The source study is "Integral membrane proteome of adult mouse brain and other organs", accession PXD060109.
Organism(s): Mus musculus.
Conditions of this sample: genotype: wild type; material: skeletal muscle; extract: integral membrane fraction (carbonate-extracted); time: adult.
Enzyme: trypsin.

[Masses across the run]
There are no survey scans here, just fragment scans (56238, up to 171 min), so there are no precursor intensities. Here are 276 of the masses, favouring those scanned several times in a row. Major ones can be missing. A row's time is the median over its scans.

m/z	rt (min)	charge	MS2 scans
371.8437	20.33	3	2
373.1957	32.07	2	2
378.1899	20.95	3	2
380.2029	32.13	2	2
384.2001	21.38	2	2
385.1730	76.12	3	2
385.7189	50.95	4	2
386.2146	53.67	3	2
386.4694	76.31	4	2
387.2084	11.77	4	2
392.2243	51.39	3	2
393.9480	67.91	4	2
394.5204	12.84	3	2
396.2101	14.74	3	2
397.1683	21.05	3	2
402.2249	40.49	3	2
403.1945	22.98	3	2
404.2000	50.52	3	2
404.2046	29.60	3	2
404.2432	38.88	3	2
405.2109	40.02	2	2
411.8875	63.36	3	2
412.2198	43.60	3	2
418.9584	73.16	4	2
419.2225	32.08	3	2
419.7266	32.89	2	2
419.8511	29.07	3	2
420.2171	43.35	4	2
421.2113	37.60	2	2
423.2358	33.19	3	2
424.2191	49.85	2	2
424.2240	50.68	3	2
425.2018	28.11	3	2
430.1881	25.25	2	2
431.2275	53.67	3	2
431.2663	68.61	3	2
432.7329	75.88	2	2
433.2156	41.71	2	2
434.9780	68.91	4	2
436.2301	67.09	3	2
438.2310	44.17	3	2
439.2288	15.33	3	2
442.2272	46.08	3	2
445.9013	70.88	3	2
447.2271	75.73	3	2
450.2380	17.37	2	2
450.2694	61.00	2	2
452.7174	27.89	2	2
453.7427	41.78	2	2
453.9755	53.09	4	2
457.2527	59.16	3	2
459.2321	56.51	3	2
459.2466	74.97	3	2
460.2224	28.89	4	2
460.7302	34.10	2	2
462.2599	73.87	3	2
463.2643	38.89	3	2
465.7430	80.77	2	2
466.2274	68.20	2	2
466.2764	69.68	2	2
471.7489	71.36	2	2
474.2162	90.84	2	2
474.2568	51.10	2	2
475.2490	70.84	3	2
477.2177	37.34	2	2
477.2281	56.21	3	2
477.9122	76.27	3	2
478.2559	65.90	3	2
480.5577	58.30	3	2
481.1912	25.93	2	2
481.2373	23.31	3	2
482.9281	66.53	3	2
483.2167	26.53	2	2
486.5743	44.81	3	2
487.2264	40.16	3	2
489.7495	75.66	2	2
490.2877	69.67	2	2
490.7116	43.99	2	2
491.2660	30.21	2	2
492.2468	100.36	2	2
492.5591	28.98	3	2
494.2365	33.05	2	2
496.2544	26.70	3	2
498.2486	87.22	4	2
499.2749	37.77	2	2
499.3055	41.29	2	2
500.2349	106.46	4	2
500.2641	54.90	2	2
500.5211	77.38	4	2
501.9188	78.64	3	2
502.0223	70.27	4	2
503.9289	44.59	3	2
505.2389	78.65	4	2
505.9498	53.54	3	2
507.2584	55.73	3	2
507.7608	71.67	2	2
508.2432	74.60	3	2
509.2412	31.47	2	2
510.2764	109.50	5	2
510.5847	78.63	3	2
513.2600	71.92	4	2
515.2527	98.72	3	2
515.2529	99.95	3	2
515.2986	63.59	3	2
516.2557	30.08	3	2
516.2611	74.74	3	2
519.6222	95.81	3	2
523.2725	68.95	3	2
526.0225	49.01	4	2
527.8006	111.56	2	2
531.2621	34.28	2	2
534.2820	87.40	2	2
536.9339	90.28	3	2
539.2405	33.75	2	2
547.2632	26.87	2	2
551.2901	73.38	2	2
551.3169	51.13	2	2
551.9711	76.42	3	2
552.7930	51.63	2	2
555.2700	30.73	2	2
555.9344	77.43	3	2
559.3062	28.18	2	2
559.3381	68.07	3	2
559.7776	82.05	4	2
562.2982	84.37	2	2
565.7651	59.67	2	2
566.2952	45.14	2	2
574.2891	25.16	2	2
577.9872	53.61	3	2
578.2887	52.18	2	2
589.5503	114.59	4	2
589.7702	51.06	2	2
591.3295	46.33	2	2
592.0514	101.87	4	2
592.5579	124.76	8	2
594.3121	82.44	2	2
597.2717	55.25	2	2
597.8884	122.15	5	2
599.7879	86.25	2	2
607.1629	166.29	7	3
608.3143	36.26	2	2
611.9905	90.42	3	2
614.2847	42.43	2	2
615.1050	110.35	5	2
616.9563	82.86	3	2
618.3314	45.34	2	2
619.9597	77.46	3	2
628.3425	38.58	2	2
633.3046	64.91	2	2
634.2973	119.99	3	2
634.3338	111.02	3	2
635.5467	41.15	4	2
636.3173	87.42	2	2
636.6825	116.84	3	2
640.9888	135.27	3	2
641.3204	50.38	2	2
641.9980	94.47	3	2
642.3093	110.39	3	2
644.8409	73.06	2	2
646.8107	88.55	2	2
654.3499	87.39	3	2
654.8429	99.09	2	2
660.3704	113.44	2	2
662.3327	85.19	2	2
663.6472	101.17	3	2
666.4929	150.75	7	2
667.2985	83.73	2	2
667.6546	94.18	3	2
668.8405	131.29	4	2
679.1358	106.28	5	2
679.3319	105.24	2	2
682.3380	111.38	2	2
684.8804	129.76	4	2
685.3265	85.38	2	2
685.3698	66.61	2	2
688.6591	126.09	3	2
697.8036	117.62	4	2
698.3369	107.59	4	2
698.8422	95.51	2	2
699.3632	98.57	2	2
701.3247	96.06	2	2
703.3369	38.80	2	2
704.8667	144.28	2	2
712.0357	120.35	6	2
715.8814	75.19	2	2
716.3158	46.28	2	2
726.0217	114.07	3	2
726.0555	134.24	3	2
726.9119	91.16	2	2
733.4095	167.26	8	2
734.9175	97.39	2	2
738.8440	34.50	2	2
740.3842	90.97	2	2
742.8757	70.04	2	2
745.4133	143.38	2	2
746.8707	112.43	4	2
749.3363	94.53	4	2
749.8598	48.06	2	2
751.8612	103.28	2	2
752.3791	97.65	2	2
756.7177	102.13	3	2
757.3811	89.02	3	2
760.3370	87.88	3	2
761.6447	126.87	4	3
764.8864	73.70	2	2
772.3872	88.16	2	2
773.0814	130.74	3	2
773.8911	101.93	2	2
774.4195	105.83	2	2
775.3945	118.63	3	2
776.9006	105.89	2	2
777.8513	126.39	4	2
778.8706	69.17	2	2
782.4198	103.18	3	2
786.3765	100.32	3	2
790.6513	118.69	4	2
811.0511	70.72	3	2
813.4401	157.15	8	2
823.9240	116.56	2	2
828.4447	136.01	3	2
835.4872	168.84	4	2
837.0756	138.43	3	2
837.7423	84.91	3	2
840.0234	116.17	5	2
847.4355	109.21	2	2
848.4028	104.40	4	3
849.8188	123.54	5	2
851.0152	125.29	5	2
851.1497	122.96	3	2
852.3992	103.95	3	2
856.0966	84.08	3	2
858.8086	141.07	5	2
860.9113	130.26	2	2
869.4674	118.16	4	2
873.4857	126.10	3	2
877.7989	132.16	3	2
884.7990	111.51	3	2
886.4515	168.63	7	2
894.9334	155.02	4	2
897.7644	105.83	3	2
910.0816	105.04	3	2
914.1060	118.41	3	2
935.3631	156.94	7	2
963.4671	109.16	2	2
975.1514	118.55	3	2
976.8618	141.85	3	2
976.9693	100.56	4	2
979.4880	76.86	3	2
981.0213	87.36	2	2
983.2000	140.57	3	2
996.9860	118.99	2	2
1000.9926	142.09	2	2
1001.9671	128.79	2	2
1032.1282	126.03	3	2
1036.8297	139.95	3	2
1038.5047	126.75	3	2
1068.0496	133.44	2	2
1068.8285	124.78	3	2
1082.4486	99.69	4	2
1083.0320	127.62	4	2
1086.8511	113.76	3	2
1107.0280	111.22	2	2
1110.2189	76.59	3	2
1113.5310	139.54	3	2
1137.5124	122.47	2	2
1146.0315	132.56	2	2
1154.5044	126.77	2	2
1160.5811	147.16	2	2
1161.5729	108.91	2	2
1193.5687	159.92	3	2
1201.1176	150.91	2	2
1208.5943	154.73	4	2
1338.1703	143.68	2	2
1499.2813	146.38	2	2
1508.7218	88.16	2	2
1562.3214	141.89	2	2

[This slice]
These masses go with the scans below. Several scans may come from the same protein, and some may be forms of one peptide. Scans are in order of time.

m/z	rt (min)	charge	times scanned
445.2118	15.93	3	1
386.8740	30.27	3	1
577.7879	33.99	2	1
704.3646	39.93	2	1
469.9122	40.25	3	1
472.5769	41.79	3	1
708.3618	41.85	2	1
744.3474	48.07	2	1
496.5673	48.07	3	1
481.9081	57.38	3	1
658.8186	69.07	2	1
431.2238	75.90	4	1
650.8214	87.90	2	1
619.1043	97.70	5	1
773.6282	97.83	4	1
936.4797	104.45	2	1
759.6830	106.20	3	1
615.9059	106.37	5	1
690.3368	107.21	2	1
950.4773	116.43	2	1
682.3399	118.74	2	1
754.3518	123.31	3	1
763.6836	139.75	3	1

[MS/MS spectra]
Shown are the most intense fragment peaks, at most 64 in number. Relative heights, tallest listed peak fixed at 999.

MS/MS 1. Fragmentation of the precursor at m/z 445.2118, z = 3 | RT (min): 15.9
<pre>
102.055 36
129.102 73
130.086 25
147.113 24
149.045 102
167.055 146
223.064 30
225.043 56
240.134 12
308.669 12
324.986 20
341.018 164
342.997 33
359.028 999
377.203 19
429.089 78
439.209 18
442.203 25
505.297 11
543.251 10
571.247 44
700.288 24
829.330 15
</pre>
Possible sequences:
#1 [+27.9949]-AREGEEEKTEK [very low, 35%]
Peak assignments:
* 147.113 = y1
* 377.203 = y3
* 505.297 = y4
* 442.203 = b4
* 571.247 = b5
* 700.288 = b6
* 829.330 = b7
* 129.102 = y1-18
* 130.086 = y1-17
* 308.669 = y5-18^2
* 543.251 = a5
* 439.209 = precursor-18^3
* 102.055 = imm. E

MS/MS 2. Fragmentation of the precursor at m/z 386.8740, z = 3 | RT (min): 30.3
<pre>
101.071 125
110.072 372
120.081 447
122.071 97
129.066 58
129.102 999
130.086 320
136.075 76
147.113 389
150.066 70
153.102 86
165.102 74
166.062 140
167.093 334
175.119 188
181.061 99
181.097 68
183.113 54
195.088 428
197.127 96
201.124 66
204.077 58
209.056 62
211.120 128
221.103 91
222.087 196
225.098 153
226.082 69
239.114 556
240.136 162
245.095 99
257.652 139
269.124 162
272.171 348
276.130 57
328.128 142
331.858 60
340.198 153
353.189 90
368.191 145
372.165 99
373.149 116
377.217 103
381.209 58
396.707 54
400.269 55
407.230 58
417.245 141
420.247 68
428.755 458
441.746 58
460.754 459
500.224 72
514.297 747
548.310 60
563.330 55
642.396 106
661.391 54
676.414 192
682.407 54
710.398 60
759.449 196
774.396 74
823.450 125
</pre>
Possible sequences:
#1 THPM[+15.9949]LRPYK [very high, 99%]
Peak assignments:
* 147.113 = y1
* 407.230 = y3
* 563.330 = y4
* 676.414 = y5
* 823.450 = y6
* 460.754 = y7^2
* 239.114 = b2
* 129.102 = y1-18
* 130.086 = y1-17
* 759.449 = y6-64
* 428.755 = y7-64^2
* 221.103 = b2-18
* 211.120 = a2
* 774.396 = int PM[+15.9949]LRPY
* 110.072 = imm. H
* 136.075 = imm. Y

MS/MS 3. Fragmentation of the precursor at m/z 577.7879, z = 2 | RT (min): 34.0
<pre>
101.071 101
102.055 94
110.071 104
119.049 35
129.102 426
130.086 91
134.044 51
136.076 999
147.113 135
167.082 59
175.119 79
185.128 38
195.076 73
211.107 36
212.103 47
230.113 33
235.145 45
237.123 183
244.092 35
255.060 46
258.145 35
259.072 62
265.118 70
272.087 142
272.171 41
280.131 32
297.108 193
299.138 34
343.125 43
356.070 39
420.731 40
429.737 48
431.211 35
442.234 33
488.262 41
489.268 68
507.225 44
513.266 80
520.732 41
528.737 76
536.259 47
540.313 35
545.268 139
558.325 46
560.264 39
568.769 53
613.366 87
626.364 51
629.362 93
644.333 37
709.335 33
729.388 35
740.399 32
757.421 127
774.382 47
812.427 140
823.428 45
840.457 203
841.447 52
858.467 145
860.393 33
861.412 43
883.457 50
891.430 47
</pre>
Possible sequences:
#1 KISQTAQTYD [very high, 99%]
Peak assignments:
* 134.044 = y1
* 297.108 = y2
* 558.325 = b5
* 629.362 = b6
* 757.421 = b7
* 858.467 = b8
* 429.737 = b8^2
* 540.313 = b5-18
* 740.399 = b7-17
* 840.457 = b8-18
* 841.447 = b8-17
* 420.731 = b8-18^2
* 101.071 = imm. Q
* 136.076 = imm. Y

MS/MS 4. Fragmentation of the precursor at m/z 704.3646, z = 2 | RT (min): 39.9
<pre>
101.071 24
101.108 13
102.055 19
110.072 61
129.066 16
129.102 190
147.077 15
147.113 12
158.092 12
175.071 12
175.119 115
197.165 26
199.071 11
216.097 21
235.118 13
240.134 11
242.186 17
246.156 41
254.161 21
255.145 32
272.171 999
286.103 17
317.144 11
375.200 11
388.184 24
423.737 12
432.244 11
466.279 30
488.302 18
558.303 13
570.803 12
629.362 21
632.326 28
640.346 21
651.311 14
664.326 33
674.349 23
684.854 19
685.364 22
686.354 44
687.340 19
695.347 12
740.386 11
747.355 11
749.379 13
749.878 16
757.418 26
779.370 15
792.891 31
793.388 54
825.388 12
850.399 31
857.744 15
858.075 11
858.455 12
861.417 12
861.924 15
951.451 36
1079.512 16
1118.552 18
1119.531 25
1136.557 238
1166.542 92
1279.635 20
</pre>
Possible sequences:
#1 KISQTAQTYDPR [very high, 99%]
Peak assignments:
* 175.119 = y1
* 272.171 = y2
* 651.311 = y5
* 779.370 = y6
* 850.399 = y7
* 951.451 = y8
* 1079.512 = y9
* 1166.542 = y10
* 1279.635 = y11
* 242.186 = b2
* 629.362 = b6
* 757.418 = b7
* 1136.557 = b10
* 158.092 = y1-17
* 254.161 = y2-18
* 255.145 = y2-17
* 740.386 = b7-17
* 1118.552 = b10-18
* 1119.531 = b10-17
* 101.108 = a1
* 216.097 = int SQ
* 317.144 = int SQT
* 388.184 = int SQTA
* 101.071 = imm. Q

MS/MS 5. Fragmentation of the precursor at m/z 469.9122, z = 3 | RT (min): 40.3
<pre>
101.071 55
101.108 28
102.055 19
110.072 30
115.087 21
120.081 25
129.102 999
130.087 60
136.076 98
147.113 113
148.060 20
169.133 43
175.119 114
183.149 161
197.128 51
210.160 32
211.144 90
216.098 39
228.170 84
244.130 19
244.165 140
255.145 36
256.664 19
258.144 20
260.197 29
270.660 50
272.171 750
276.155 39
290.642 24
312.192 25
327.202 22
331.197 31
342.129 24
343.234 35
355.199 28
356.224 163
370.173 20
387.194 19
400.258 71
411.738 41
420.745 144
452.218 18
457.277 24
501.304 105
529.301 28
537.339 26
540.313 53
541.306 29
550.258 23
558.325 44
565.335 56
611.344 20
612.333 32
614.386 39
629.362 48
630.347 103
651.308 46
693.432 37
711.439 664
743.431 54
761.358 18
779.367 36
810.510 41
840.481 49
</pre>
The same neutral mass as scan 4, in a different charge state and at about the same time. The peaks in common include scan 4's b6, y1, y2, y5 and y6.
Possible sequences:
#1 KISQTAQTYDPR [very high, 99%]
Peak assignments:
* 175.119 = y1
* 272.171 = y2
* 387.194 = y3
* 550.258 = y4
* 651.308 = y5
* 779.367 = y6
* 457.277 = b4
* 558.325 = b5
* 629.362 = b6
* 255.145 = y2-17
* 370.173 = y3-17
* 761.358 = y6-18
* 312.192 = b3-17
* 540.313 = b5-18
* 270.660 = b5-18^2
* 611.344 = b6-18
* 612.333 = b6-17
* 101.108 = a1
* 101.071 = imm. Q
* 136.076 = imm. Y

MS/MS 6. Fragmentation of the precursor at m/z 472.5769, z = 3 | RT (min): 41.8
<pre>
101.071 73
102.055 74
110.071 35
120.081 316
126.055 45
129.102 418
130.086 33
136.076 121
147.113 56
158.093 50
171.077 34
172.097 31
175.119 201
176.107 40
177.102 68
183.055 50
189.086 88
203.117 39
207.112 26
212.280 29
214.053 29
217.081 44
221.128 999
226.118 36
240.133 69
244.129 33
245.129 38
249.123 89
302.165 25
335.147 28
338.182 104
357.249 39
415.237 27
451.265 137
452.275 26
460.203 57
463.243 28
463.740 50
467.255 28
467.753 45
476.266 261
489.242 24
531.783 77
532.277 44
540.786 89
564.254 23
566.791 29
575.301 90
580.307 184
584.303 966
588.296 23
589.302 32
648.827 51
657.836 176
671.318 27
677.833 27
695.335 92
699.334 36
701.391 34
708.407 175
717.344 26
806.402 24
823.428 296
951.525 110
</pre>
Possible sequences:
#1 TFSEKDKEIYR [very high, 99%]
Peak assignments:
* 175.119 = y1
* 338.182 = y2
* 451.265 = y3
* 580.307 = y4
* 708.407 = y5
* 823.428 = y6
* 951.525 = y7
* 476.266 = y7^2
* 540.786 = y8^2
* 584.303 = y9^2
* 657.836 = y10^2
* 249.123 = b2
* 158.093 = y1-17
* 806.402 = y6-17
* 467.753 = y7-17^2
* 531.783 = y8-18^2
* 532.277 = y8-17^2
* 575.301 = y9-18^2
* 648.827 = y10-18^2
* 221.128 = a2
* 189.086 = int SE-28
* 217.081 = int SE
* 244.129 = int KD
* 460.203 = int SEKD
* 102.055 = imm. E
* 120.081 = imm. F
* 136.076 = imm. Y

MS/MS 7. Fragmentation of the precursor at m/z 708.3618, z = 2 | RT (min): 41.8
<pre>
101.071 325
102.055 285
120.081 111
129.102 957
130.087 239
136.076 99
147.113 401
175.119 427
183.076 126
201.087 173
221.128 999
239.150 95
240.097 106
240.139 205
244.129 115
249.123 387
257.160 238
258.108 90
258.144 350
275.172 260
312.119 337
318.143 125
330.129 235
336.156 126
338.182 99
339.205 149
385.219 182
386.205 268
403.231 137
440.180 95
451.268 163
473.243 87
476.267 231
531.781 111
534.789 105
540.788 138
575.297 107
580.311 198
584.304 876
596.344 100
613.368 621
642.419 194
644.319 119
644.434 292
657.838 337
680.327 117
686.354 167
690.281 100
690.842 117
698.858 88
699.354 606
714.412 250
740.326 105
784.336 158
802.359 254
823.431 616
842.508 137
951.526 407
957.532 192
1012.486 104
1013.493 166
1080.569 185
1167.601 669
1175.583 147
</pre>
The same neutral mass as scan 6, in a different charge state and at about the same time. Shared peaks include that scan's y3, y4, y6, y7, y7^2, y8^2, y9^2 and y10^2.
Possible sequences:
#1 TFSEKDKEIYR [very high, 99%]
Peak assignments:
* 175.119 = y1
* 338.182 = y2
* 451.268 = y3
* 580.311 = y4
* 823.431 = y6
* 951.526 = y7
* 476.267 = y7^2
* 1080.569 = y8
* 540.788 = y8^2
* 1167.601 = y9
* 584.304 = y9^2
* 657.838 = y10^2
* 249.123 = b2
* 336.156 = b3
* 531.781 = y8-18^2
* 575.297 = y9-18^2
* 318.143 = b3-18
* 221.128 = a2
* 699.354 = precursor-18^2
* 244.129 = int KD
* 258.144 = int EK
* 102.055 = imm. E
* 120.081 = imm. F
* 136.076 = imm. Y

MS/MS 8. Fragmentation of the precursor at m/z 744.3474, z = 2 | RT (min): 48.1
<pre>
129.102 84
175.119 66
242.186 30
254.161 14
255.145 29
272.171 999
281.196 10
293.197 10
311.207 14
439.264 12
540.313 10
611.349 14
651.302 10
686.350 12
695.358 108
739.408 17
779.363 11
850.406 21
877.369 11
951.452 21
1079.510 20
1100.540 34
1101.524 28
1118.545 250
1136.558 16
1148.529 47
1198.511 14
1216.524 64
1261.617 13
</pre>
Compared with scan 5, the neutral mass is about 79.97 Da heavier. The peaks in common include scan 5's y1, y2 and y6.
Possible sequences:
#1 KIS[+79.9663]QTAQTYDPR [very high, 99%]
Peak assignments:
* 175.119 = y1
* 272.171 = y2
* 779.363 = y6
* 850.406 = y7
* 951.452 = y8
* 1079.510 = y9
* 242.186 = b2
* 1216.524 = b10
* 254.161 = y2-18
* 255.145 = y2-17
* 1148.529 = y10-98
* 1261.617 = y11-98
* 311.207 = b3-98
* 439.264 = b4-98
* 540.313 = b5-98
* 611.349 = b6-98
* 739.408 = b7-98
* 1118.545 = b10-98
* 1198.511 = b10-18
* 695.358 = precursor-98^2

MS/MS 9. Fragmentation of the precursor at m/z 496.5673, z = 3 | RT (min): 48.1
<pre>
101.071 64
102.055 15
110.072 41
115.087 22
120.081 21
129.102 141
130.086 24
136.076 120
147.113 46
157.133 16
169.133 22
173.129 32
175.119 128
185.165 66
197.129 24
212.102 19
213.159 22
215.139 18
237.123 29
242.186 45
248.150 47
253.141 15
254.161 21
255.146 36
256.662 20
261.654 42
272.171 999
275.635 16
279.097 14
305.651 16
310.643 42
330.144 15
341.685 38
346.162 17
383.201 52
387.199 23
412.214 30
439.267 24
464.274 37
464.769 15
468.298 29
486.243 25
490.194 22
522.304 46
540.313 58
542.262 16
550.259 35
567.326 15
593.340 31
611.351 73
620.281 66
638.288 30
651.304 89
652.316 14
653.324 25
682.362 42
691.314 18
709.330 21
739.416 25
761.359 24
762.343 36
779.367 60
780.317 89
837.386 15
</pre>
The same neutral mass as scan 8, in a different charge state and at about the same time. The peaks in common include scan 8's b2, y1, y2 and y6.
Possible sequences:
#1 KIS[+79.9663]QTAQTYDPR [very high, 98%]
Peak assignments:
* 175.119 = y1
* 272.171 = y2
* 387.199 = y3
* 550.259 = y4
* 275.635 = y4^2
* 651.304 = y5
* 779.367 = y6
* 242.186 = b2
* 638.288 = b5
* 709.330 = b6
* 837.386 = b7
* 254.161 = y2-18
* 255.146 = y2-17
* 761.359 = y6-18
* 762.343 = y6-17
* 439.267 = b4-98
* 540.313 = b5-98
* 620.281 = b5-18
* 310.643 = b5-18^2
* 611.351 = b6-98
* 691.314 = b6-18
* 346.162 = b6-18^2
* 739.416 = b7-98
* 279.097 = int YD
* 101.071 = imm. Q
* 136.076 = imm. Y

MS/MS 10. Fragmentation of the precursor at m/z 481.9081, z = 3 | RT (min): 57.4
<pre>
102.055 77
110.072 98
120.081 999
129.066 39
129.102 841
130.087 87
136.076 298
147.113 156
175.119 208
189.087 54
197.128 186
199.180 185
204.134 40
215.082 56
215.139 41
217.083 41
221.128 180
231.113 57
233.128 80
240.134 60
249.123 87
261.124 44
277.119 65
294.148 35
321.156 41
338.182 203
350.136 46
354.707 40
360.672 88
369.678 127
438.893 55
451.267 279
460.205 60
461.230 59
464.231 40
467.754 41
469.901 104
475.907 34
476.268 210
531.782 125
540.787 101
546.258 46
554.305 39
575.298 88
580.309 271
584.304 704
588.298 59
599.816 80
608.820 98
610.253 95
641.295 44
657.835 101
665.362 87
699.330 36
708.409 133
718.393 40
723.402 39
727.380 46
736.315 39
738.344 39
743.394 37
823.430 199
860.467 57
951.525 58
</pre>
Relative to scan 7, the neutral mass is about 27.99 Da heavier. Recurring here: that scan's y3, y4, y6, y7, y7^2, y8^2, y9^2 and y10^2. Moved by the same mass: that scan's b2 to 277.119.
Possible sequences:
#1 [+27.9949]-TFSEKDKEIYR [moderate, 70%]
#2 T[+27.9949]FSEKDKEIYR [very low, 15%]
Too few site-determining ions to place the modification firmly.
Peak assignments for the leading candidate:
* 175.119 = y1
* 338.182 = y2
* 451.267 = y3
* 580.309 = y4
* 708.409 = y5
* 354.707 = y5^2
* 823.430 = y6
* 951.525 = y7
* 476.268 = y7^2
* 540.787 = y8^2
* 584.304 = y9^2
* 657.835 = y10^2
* 438.893 = y10^3
* 277.119 = b2
* 736.315 = b6
* 321.156 = y2-17
* 467.754 = y7-17^2
* 531.782 = y8-18^2
* 575.298 = y9-18^2
* 102.055 = a1
* 249.123 = a2
* 475.907 = precursor-18^3
* 189.087 = int SE-28
* 217.083 = int SE
* 460.205 = int SEKD
* 120.081 = imm. F
* 136.076 = imm. Y

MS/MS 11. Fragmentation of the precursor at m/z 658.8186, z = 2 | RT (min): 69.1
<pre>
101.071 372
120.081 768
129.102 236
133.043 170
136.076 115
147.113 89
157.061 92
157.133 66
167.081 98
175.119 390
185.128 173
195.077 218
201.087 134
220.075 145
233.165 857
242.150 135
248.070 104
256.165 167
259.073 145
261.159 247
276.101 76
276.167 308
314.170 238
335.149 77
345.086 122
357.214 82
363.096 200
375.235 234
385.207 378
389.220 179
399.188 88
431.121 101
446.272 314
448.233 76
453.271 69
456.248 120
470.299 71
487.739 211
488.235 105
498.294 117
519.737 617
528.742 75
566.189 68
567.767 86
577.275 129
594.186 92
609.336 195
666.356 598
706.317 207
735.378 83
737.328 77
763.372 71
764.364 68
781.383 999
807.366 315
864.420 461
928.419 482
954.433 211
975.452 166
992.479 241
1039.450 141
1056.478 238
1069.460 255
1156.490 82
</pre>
Possible sequences:
#1 FLQM[+15.9949]N[+0.9840]GYAVTR [very high, 99%]
Peak assignments:
* 175.119 = y1
* 276.167 = y2
* 375.235 = y3
* 446.272 = y4
* 609.336 = y5
* 666.356 = y6
* 781.383 = y7
* 928.419 = y8
* 1056.478 = y9
* 528.742 = y9^2
* 261.159 = b2
* 389.220 = b3
* 763.372 = y7-18
* 764.364 = y7-17
* 864.420 = y8-64
* 992.479 = y9-64
* 1039.450 = y9-17
* 519.737 = y9-18^2
* 807.366 = b7-64
* 233.165 = a2
* 242.150 = int LQ
* 276.101 = int QM[+15.9949]
* 101.071 = imm. Q
* 120.081 = imm. F
* 136.076 = imm. Y

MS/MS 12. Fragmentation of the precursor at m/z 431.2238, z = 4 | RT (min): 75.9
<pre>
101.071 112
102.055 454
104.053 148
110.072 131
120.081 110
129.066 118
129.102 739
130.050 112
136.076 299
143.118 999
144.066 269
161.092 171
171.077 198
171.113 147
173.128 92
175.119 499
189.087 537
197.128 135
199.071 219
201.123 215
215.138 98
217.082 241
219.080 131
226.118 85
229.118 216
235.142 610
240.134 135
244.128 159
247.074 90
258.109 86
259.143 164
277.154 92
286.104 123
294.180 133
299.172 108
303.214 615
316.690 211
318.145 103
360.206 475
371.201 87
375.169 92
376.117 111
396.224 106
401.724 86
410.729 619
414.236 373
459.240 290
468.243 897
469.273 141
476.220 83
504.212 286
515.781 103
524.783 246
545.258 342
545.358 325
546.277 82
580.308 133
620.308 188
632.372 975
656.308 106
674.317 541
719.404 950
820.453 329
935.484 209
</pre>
Possible sequences:
#1 GLKDMELDTSSIEKR [very high, 99%]
Peak assignments:
* 175.119 = y1
* 303.214 = y2
* 632.372 = y5
* 316.690 = y5^2
* 719.404 = y6
* 360.206 = y6^2
* 820.453 = y7
* 410.729 = y7^2
* 935.484 = y8
* 468.243 = y8^2
* 524.783 = y9^2
* 171.113 = b2
* 414.236 = b4
* 674.317 = b6
* 401.724 = y7-18^2
* 459.240 = y8-18^2
* 515.781 = y9-18^2
* 396.224 = b4-18
* 656.308 = b6-18
* 143.118 = a2
* 161.092 = int TS-28
* 171.077 = int TS-18
* 173.128 = int SI-28
* 189.087 = int TS
* 199.071 = int DT-18
* 201.123 = int SI
* 217.082 = int DT
* 219.080 = int DM-28
* 229.118 = int LD
* 244.128 = int KD
* 247.074 = int DM
* 375.169 = int KDM
* 376.117 = int DME
* 504.212 = int KDME
* 102.055 = imm. E
* 104.053 = imm. M

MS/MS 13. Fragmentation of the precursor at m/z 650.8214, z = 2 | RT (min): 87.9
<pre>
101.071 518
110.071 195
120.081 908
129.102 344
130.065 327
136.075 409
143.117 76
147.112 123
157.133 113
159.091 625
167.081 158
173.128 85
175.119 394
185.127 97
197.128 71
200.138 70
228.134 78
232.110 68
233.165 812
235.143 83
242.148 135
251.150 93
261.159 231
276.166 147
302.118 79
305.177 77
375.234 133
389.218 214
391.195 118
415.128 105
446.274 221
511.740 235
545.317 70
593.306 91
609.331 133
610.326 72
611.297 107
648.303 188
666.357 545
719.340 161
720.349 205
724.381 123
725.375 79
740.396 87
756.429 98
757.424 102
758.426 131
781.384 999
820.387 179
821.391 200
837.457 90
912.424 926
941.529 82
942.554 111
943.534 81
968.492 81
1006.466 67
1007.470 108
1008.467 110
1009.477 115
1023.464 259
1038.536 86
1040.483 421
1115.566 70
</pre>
Against scan 11, the neutral mass is about 15.99 Da lighter. Recurring here: scan 11's b3, y1, y2, y3, y4, y5, y6 and y7. Moved by the same mass: scan 11's y8 to 912.424, y9 to 1040.483.
Possible sequences:
#1 FLQMN[+0.9840]GYAVTR [very high, 99%]
Peak assignments:
* 175.119 = y1
* 276.166 = y2
* 375.234 = y3
* 446.274 = y4
* 609.331 = y5
* 666.357 = y6
* 781.384 = y7
* 391.195 = y7^2
* 912.424 = y8
* 1040.483 = y9
* 261.159 = b2
* 389.218 = b3
* 1023.464 = y9-17
* 511.740 = y9-18^2
* 1007.470 = b9-18
* 233.165 = a2
* 242.148 = int LQ
* 101.071 = imm. Q
* 120.081 = imm. F
* 136.075 = imm. Y
* 1008.467 = b9-18 isotope
* 1009.477 = b9-18 2nd isotope

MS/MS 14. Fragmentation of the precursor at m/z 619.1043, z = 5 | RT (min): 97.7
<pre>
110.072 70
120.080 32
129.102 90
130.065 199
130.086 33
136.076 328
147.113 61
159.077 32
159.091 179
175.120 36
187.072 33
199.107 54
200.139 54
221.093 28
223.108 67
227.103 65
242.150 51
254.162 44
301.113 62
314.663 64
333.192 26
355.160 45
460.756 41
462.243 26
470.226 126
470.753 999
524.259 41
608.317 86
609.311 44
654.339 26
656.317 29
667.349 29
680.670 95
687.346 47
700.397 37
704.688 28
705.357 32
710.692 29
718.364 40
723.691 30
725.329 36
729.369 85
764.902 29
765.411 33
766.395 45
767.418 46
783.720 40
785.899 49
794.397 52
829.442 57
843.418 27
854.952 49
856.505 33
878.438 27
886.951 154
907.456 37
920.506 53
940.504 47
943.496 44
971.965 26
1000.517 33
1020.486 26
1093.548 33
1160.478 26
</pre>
Possible sequences:
#1 IQNNWSYGENIDEELKTHPM[+15.9949]LRPYK [high, 90%]
Peak assignments:
* 147.113 = y1
* 920.506 = y7
* 460.756 = y7^2
* 700.397 = y11^2
* 829.442 = y13^2
* 886.951 = y14^2
* 943.496 = y15^2
* 1000.517 = y16^2
* 667.349 = y16^3
* 1093.548 = y18^2
* 729.369 = y18^3
* 783.720 = y19^3
* 242.150 = b2
* 656.317 = b5
* 129.102 = y1-18
* 130.086 = y1-17
* 856.505 = y7-64
* 854.952 = y14-64^2
* 878.438 = y14-17^2
* 725.329 = b6-18
* 301.113 = int GEN
* 110.072 = imm. H
* 136.076 = imm. Y
* 159.091 = imm. W

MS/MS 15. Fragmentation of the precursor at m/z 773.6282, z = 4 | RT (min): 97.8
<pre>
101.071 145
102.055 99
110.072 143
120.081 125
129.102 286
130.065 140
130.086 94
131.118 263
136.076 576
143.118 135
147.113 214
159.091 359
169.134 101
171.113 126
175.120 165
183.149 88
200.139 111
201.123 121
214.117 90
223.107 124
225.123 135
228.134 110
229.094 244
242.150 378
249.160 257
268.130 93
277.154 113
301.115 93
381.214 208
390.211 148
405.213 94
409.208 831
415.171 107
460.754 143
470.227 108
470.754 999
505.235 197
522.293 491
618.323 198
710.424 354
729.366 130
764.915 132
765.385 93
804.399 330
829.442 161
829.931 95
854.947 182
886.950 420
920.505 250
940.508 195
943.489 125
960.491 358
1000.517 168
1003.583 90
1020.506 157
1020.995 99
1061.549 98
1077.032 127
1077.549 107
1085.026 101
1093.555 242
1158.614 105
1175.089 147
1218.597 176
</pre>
Same neutral mass as scan 14, at another charge and at about the same time. Recurring here: scan 14's y7, y7^2, y13^2, y14^2, y15^2, y16^2, y18^2 and y18^3.
Possible sequences:
#1 IQNNWSYGENIDEELKTHPM[+15.9949]LRPYK [very high, 99%]
Peak assignments:
* 147.113 = y1
* 920.505 = y7
* 460.754 = y7^2
* 1158.614 = y9
* 764.915 = y12^2
* 829.442 = y13^2
* 886.950 = y14^2
* 943.489 = y15^2
* 1000.517 = y16^2
* 1093.555 = y18^2
* 729.366 = y18^3
* 1175.089 = y19^2
* 1218.597 = y20^2
* 242.150 = b2
* 470.227 = b4
* 129.102 = y1-18
* 130.086 = y1-17
* 1061.549 = y18-64^2
* 1085.026 = y18-17^2
* 225.123 = b2-17
* 301.115 = int GEN
* 415.171 = int NNW
* 101.071 = imm. Q
* 102.055 = imm. E
* 110.072 = imm. H
* 136.076 = imm. Y
* 159.091 = imm. W

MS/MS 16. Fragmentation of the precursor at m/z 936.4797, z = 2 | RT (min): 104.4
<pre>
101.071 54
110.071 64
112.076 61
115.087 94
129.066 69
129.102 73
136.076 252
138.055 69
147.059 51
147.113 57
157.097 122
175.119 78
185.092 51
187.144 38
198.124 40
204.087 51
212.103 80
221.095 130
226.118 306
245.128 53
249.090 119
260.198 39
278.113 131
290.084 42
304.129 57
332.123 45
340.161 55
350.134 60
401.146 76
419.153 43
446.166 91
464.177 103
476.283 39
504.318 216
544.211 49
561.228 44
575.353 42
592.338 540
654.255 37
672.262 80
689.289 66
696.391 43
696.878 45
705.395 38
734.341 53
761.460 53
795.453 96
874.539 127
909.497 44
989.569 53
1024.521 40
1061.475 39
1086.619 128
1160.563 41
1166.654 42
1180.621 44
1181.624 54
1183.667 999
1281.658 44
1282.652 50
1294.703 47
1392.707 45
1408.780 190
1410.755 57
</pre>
Possible sequences:
#1 EGYNPQPPDLSVVTLSR [very high, 99%]
Peak assignments:
* 175.119 = y1
* 476.283 = y4
* 575.353 = y5
* 761.460 = y7
* 874.539 = y8
* 989.569 = y9
* 1086.619 = y10
* 1183.667 = y11
* 592.338 = y11^2
* 1408.780 = y13
* 350.134 = b3
* 464.177 = b4
* 561.228 = b5
* 689.289 = b6
* 245.128 = y2-17
* 1166.654 = y11-17
* 1294.703 = y12-17
* 696.391 = y13-17^2
* 332.123 = b3-18
* 446.166 = b4-18
* 544.211 = b5-17
* 672.262 = b6-17
* 198.124 = int PQ-28
* 212.103 = int NP
* 226.118 = int PQ
* 278.113 = int YN
* 340.161 = int NPQ
* 101.071 = imm. Q
* 136.076 = imm. Y

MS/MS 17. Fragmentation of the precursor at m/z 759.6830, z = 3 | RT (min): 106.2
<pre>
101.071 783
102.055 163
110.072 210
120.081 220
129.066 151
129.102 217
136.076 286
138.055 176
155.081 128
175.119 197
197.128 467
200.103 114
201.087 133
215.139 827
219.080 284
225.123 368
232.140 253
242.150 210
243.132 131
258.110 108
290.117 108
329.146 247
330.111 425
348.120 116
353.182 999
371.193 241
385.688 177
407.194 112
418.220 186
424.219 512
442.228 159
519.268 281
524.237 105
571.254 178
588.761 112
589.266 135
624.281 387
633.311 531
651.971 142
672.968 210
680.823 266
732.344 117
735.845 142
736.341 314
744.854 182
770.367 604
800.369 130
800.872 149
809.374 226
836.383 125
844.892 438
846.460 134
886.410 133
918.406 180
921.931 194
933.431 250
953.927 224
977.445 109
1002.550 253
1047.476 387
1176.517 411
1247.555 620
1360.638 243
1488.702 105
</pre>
Possible sequences:
#1 ELQAM[+15.9949]AEQLAENYHNTWGR [very high, 99%]
Peak assignments:
* 175.119 = y1
* 232.140 = y2
* 418.220 = y3
* 519.268 = y4
* 633.311 = y5
* 770.367 = y6
* 385.688 = y6^2
* 933.431 = y7
* 1047.476 = y8
* 524.237 = y8^2
* 1176.517 = y9
* 588.761 = y9^2
* 1247.555 = y10
* 624.281 = y10^2
* 1360.638 = y11
* 680.823 = y11^2
* 1488.702 = y12
* 744.854 = y12^2
* 809.374 = y13^2
* 844.892 = y14^2
* 918.406 = y15^2
* 953.927 = y16^2
* 243.132 = b2
* 371.193 = b3
* 442.228 = b4
* 589.266 = b5
* 735.845 = y12-18^2
* 736.341 = y12-17^2
* 800.369 = y13-18^2
* 836.383 = y14-17^2
* 886.410 = y15-64^2
* 921.931 = y16-64^2
* 225.123 = b2-18
* 353.182 = b3-18
* 424.219 = b4-18
* 571.254 = b5-18
* 102.055 = a1
* 215.139 = a2
* 200.103 = int QA
* 201.087 = int AE
* 219.080 = int AM[+15.9949]
* 242.150 = int LQ
* 258.110 = int EQ
* 290.117 = int AM[+15.9949]A
* 329.146 = int AEQ
* 330.111 = int M[+15.9949]AE-18
* 348.120 = int M[+15.9949]AE
* 101.071 = imm. Q
* 110.072 = imm. H
* 136.076 = imm. Y
* 800.872 = y13-18^2 isotope

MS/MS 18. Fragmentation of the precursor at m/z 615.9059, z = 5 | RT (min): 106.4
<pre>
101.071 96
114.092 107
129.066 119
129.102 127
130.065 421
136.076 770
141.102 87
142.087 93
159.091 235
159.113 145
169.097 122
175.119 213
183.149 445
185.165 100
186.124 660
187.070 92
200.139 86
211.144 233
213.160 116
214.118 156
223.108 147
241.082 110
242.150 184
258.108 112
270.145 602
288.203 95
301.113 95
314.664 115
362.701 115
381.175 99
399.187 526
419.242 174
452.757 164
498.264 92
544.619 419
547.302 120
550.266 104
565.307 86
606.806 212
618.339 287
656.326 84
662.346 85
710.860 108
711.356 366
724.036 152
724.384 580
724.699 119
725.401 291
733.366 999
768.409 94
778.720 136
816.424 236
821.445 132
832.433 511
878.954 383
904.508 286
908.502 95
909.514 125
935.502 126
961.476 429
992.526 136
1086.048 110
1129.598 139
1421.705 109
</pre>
Against scan 15, the neutral mass is about 15.99 Da lighter. Shared peaks include that scan's b2. Shifted by that mass, divided by the ion's charge: scan 15's y7 to 904.508, y7^2 to 452.757, y13^2 to 821.445, y14^2 to 878.954, y15^2 to 935.502.
Possible sequences:
#1 IQNNWSYGENIDEELKTHPMLRPYK [high, 90%]
Peak assignments:
* 904.508 = y7
* 452.757 = y7^2
* 821.445 = y13^2
* 878.954 = y14^2
* 935.502 = y15^2
* 992.526 = y16^2
* 724.036 = y18^3
* 242.150 = b2
* 129.102 = y1-18
* 101.071 = imm. Q
* 136.076 = imm. Y
* 159.091 = imm. W

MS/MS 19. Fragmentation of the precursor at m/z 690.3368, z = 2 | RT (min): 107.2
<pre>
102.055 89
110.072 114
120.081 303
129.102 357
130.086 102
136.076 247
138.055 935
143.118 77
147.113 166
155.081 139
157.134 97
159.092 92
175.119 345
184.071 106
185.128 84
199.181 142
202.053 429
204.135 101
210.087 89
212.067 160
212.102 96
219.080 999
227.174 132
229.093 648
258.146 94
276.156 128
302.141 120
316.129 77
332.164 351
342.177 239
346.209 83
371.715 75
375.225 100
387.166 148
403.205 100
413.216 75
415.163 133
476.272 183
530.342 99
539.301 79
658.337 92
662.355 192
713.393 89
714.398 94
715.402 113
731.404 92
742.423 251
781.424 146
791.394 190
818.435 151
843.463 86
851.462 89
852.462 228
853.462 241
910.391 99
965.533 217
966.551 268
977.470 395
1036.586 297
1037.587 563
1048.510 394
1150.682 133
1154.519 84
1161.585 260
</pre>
Possible sequences:
#1 AM[+15.9949]IAWEWTVEK [very high, 99%]
Peak assignments:
* 147.113 = y1
* 276.156 = y2
* 375.225 = y3
* 476.272 = y4
* 662.355 = y5
* 791.394 = y6
* 977.470 = y7
* 1048.510 = y8
* 1161.585 = y9
* 219.080 = b2
* 332.164 = b3
* 403.205 = b4
* 129.102 = y1-18
* 130.086 = y1-17
* 258.146 = y2-18
* 155.081 = b2-64
* 658.337 = precursor-64^2
* 387.166 = int AWE
* 102.055 = imm. E
* 159.092 = imm. W

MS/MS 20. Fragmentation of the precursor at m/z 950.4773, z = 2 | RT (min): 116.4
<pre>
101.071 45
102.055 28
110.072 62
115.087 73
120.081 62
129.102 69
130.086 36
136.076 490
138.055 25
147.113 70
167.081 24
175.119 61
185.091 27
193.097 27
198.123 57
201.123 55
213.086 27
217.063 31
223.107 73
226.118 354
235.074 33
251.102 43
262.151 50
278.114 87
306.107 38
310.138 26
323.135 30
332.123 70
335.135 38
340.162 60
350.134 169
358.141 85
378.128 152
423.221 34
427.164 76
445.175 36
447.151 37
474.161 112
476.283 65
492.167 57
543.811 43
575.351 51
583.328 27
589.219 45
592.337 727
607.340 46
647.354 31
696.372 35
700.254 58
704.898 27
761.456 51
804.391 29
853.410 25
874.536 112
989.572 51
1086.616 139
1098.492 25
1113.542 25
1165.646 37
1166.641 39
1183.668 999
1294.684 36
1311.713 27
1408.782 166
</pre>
Possible sequences:
#1 [+27.9949]-EGYNPQPPDLSVVTLSR [low, 45%]
Peak assignments:
* 175.119 = y1
* 262.151 = y2
* 476.283 = y4
* 575.351 = y5
* 761.456 = y7
* 874.536 = y8
* 1086.616 = y10
* 543.811 = y10^2
* 1183.668 = y11
* 592.337 = y11^2
* 1408.782 = y13
* 704.898 = y13^2
* 378.128 = b3
* 492.167 = b4
* 589.219 = b5
* 1166.641 = y11-17
* 583.328 = y11-18^2
* 474.161 = b4-18
* 700.254 = b6-17
* 350.134 = a3
* 185.091 = int PD-28
* 198.123 = int PQ-28
* 201.123 = int LS
* 213.086 = int PD
* 226.118 = int PQ
* 278.114 = int YN
* 310.138 = int PPD
* 335.135 = int GYN
* 340.162 = int NPQ
* 423.221 = int PPDL
* 101.071 = imm. Q
* 102.055 = imm. E
* 136.076 = imm. Y

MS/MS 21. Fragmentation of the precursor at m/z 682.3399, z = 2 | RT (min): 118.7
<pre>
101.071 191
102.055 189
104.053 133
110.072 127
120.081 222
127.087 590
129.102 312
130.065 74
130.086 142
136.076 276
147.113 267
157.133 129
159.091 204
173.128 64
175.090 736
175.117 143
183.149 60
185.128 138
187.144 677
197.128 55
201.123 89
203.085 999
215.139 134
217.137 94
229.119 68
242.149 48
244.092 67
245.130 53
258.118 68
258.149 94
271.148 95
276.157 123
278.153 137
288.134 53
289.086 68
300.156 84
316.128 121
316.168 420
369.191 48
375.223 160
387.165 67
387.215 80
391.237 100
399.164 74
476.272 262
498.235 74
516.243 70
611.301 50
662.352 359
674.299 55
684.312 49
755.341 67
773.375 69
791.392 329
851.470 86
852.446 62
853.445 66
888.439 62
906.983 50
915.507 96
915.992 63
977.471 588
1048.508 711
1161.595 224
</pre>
Against scan 19, this peptide measures about 15.99 Da lighter. Shared peaks include that scan's y2, y3, y4, y5, y6, y7, y8 and y9. Shifted by that mass: that scan's b2 to 203.085, b3 to 316.168.
Possible sequences:
#1 AMIAWEWTVEK [very high, 99%]
Peak assignments:
* 147.113 = y1
* 276.157 = y2
* 375.223 = y3
* 476.272 = y4
* 662.352 = y5
* 791.392 = y6
* 977.471 = y7
* 1048.508 = y8
* 1161.595 = y9
* 203.085 = b2
* 316.168 = b3
* 129.102 = y1-18
* 130.086 = y1-17
* 773.375 = y6-18
* 516.243 = y8-17^2
* 369.191 = b4-18
* 684.312 = b6-18
* 175.090 = a2
* 157.133 = int IA-28
* 173.128 = int TV-28
* 185.128 = int IA
* 201.123 = int TV
* 217.137 = int MI-28
* 229.119 = int VE
* 245.130 = int MI
* 288.134 = int WT
* 316.128 = int WE
* 387.165 = int AWE
* 102.055 = imm. E
* 104.053 = imm. M
* 159.091 = imm. W

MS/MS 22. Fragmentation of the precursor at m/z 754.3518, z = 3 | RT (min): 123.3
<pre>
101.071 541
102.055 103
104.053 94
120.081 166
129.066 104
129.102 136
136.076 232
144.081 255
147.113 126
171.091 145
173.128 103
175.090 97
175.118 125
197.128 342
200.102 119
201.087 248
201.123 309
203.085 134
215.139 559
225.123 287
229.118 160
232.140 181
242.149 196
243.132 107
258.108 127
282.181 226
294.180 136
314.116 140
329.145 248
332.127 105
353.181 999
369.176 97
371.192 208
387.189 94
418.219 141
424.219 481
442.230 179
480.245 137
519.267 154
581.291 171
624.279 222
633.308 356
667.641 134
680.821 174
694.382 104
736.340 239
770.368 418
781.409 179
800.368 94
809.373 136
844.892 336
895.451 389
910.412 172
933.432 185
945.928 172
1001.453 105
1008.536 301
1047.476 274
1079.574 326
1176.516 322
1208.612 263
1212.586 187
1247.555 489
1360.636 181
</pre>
Compared with scan 17, this peptide measures about 15.99 Da lighter. Recurring here: that scan's y8, y9, y10, y10^2, y11, y11^2, y13^2 and y14^2. Moved by the same mass, divided by the ion's charge: scan 17's y15^2 to 910.412, y16^2 to 945.928.
Possible sequences:
#1 ELQAMAEQLAENYHNTWGR [very high, 99%]
Peak assignments:
* 175.118 = y1
* 232.140 = y2
* 418.219 = y3
* 519.267 = y4
* 633.308 = y5
* 770.368 = y6
* 933.432 = y7
* 1047.476 = y8
* 1176.516 = y9
* 1247.555 = y10
* 624.279 = y10^2
* 1360.636 = y11
* 680.821 = y11^2
* 809.373 = y13^2
* 844.892 = y14^2
* 910.412 = y15^2
* 945.928 = y16^2
* 243.132 = b2
* 371.192 = b3
* 442.230 = b4
* 736.340 = y12-17^2
* 800.368 = y13-18^2
* 1001.453 = y17-17^2
* 225.123 = b2-18
* 353.181 = b3-18
* 424.219 = b4-18
* 102.055 = a1
* 215.139 = a2
* 175.090 = int AM-28
* 200.102 = int QA
* 201.087 = int AE
* 203.085 = int AM
* 242.149 = int LQ
* 258.108 = int EQ
* 314.116 = int MAE-18
* 329.145 = int AEQ
* 332.127 = int MAE
* 101.071 = imm. Q
* 104.053 = imm. M
* 136.076 = imm. Y
Likely co-fragmented peptide: LSVEALNSLTGEFK, charge 2, m/z 754.40; its peaks: y1 147.113, b2 201.123, y2 294.180, y4 480.245, y5 581.291, y7 781.409, y8 895.451, y9 1008.536, y10 1079.574, y11 1208.612

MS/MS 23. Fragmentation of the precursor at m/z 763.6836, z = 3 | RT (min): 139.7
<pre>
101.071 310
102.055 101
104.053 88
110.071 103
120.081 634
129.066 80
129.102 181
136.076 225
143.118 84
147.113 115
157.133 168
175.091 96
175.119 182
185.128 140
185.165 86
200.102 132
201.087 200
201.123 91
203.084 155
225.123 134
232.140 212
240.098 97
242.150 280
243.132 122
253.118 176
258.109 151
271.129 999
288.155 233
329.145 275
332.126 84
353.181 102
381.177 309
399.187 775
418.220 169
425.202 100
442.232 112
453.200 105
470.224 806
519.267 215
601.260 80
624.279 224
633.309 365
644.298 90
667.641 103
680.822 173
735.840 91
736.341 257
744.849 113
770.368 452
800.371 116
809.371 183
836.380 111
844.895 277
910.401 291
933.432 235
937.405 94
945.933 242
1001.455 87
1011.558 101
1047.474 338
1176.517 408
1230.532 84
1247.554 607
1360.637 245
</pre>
Relative to scan 22, this peptide measures about 28.00 Da heavier. Recurring here: that scan's y9, y10, y10^2, y11, y11^2, y13^2, y14^2 and y16^2. Shifted by that mass: scan 22's b2 to 271.129, b3 to 399.187, b4 to 470.224.
Possible sequences:
#1 [+27.9949]-ELQAMAEQLAENYHNTWGR [high, 90%]
Peak assignments:
* 175.119 = y1
* 232.140 = y2
* 418.220 = y3
* 519.267 = y4
* 633.309 = y5
* 770.368 = y6
* 933.432 = y7
* 1047.474 = y8
* 1176.517 = y9
* 1247.554 = y10
* 624.279 = y10^2
* 1360.637 = y11
* 680.822 = y11^2
* 744.849 = y12^2
* 809.371 = y13^2
* 844.895 = y14^2
* 945.933 = y16^2
* 271.129 = b2
* 399.187 = b3
* 470.224 = b4
* 601.260 = b5
* 1230.532 = y10-17
* 735.840 = y12-18^2
* 736.341 = y12-17^2
* 800.371 = y13-18^2
* 836.380 = y14-17^2
* 1001.455 = y17-17^2
* 253.118 = b2-18
* 381.177 = b3-18
* 453.200 = b4-17
* 243.132 = a2
* 442.232 = a4
* 157.133 = int LA-28
* 175.091 = int AM-28
* 185.128 = int LA
* 200.102 = int QA
* 201.087 = int AE
* 203.084 = int AM
* 240.098 = int EQ-18
* 242.150 = int LQ
* 258.109 = int EQ
* 329.145 = int AEQ
* 332.126 = int MAE
* 101.071 = imm. Q
* 102.055 = imm. E
* 104.053 = imm. M
* 110.071 = imm. H
* 136.076 = imm. Y

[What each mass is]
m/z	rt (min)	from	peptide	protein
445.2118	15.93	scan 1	[+27.9949]-AREGEEEKTEK (only a guess)	Ryr1, if the peptide is right
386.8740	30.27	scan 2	THPM[+15.9949]LRPYK	Ryr1
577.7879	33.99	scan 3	KISQTAQTYD	Ryr1
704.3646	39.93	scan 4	KISQTAQTYDPR	Ryr1
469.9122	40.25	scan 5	KISQTAQTYDPR	Ryr1
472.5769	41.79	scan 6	TFSEKDKEIYR	Ryr1
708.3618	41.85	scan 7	TFSEKDKEIYR	Ryr1
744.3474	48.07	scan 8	KIS[+79.9663]QTAQTYDPR	Ryr1
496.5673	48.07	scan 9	KIS[+79.9663]QTAQTYDPR	Ryr1
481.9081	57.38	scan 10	[+27.9949]-TFSEKDKEIYR (site uncertain)	Ryr1
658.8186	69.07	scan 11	FLQM[+15.9949]N[+0.9840]GYAVTR	Ryr1
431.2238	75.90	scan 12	GLKDMELDTSSIEKR	Ryr1
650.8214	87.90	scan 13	FLQMN[+0.9840]GYAVTR	Ryr1
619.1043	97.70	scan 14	IQNNWSYGENIDEELKTHPM[+15.9949]LRPYK	Ryr1
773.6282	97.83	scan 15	IQNNWSYGENIDEELKTHPM[+15.9949]LRPYK	Ryr1
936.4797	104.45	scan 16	EGYNPQPPDLSVVTLSR	Ryr1
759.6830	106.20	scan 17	ELQAM[+15.9949]AEQLAENYHNTWGR	Ryr1
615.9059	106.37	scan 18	IQNNWSYGENIDEELKTHPMLRPYK	Ryr1
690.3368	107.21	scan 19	AM[+15.9949]IAWEWTVEK	Ryr1
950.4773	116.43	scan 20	[+27.9949]-EGYNPQPPDLSVVTLSR (only a guess)	Ryr1, if the peptide is right
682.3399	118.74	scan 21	AMIAWEWTVEK	Ryr1
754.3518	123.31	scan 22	ELQAMAEQLAENYHNTWGR	Ryr1
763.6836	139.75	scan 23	[+27.9949]-ELQAMAEQLAENYHNTWGR	Ryr1

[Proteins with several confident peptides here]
- Scans 2, 3, 4, 5, 6, 7, 8, 9, 10, 11, 12, 13, 14, 15, 16, 17, 18, 19, 21, 22 and 23: 10 peptides of Ryanodine receptor 1 (Ryr1, E9PZQ0). These scans cover residues 2772-2807, 2816-2826, 2842-2889 and 2930-2955 of its 5035 residues. Scans 1 and 20 may belong here too.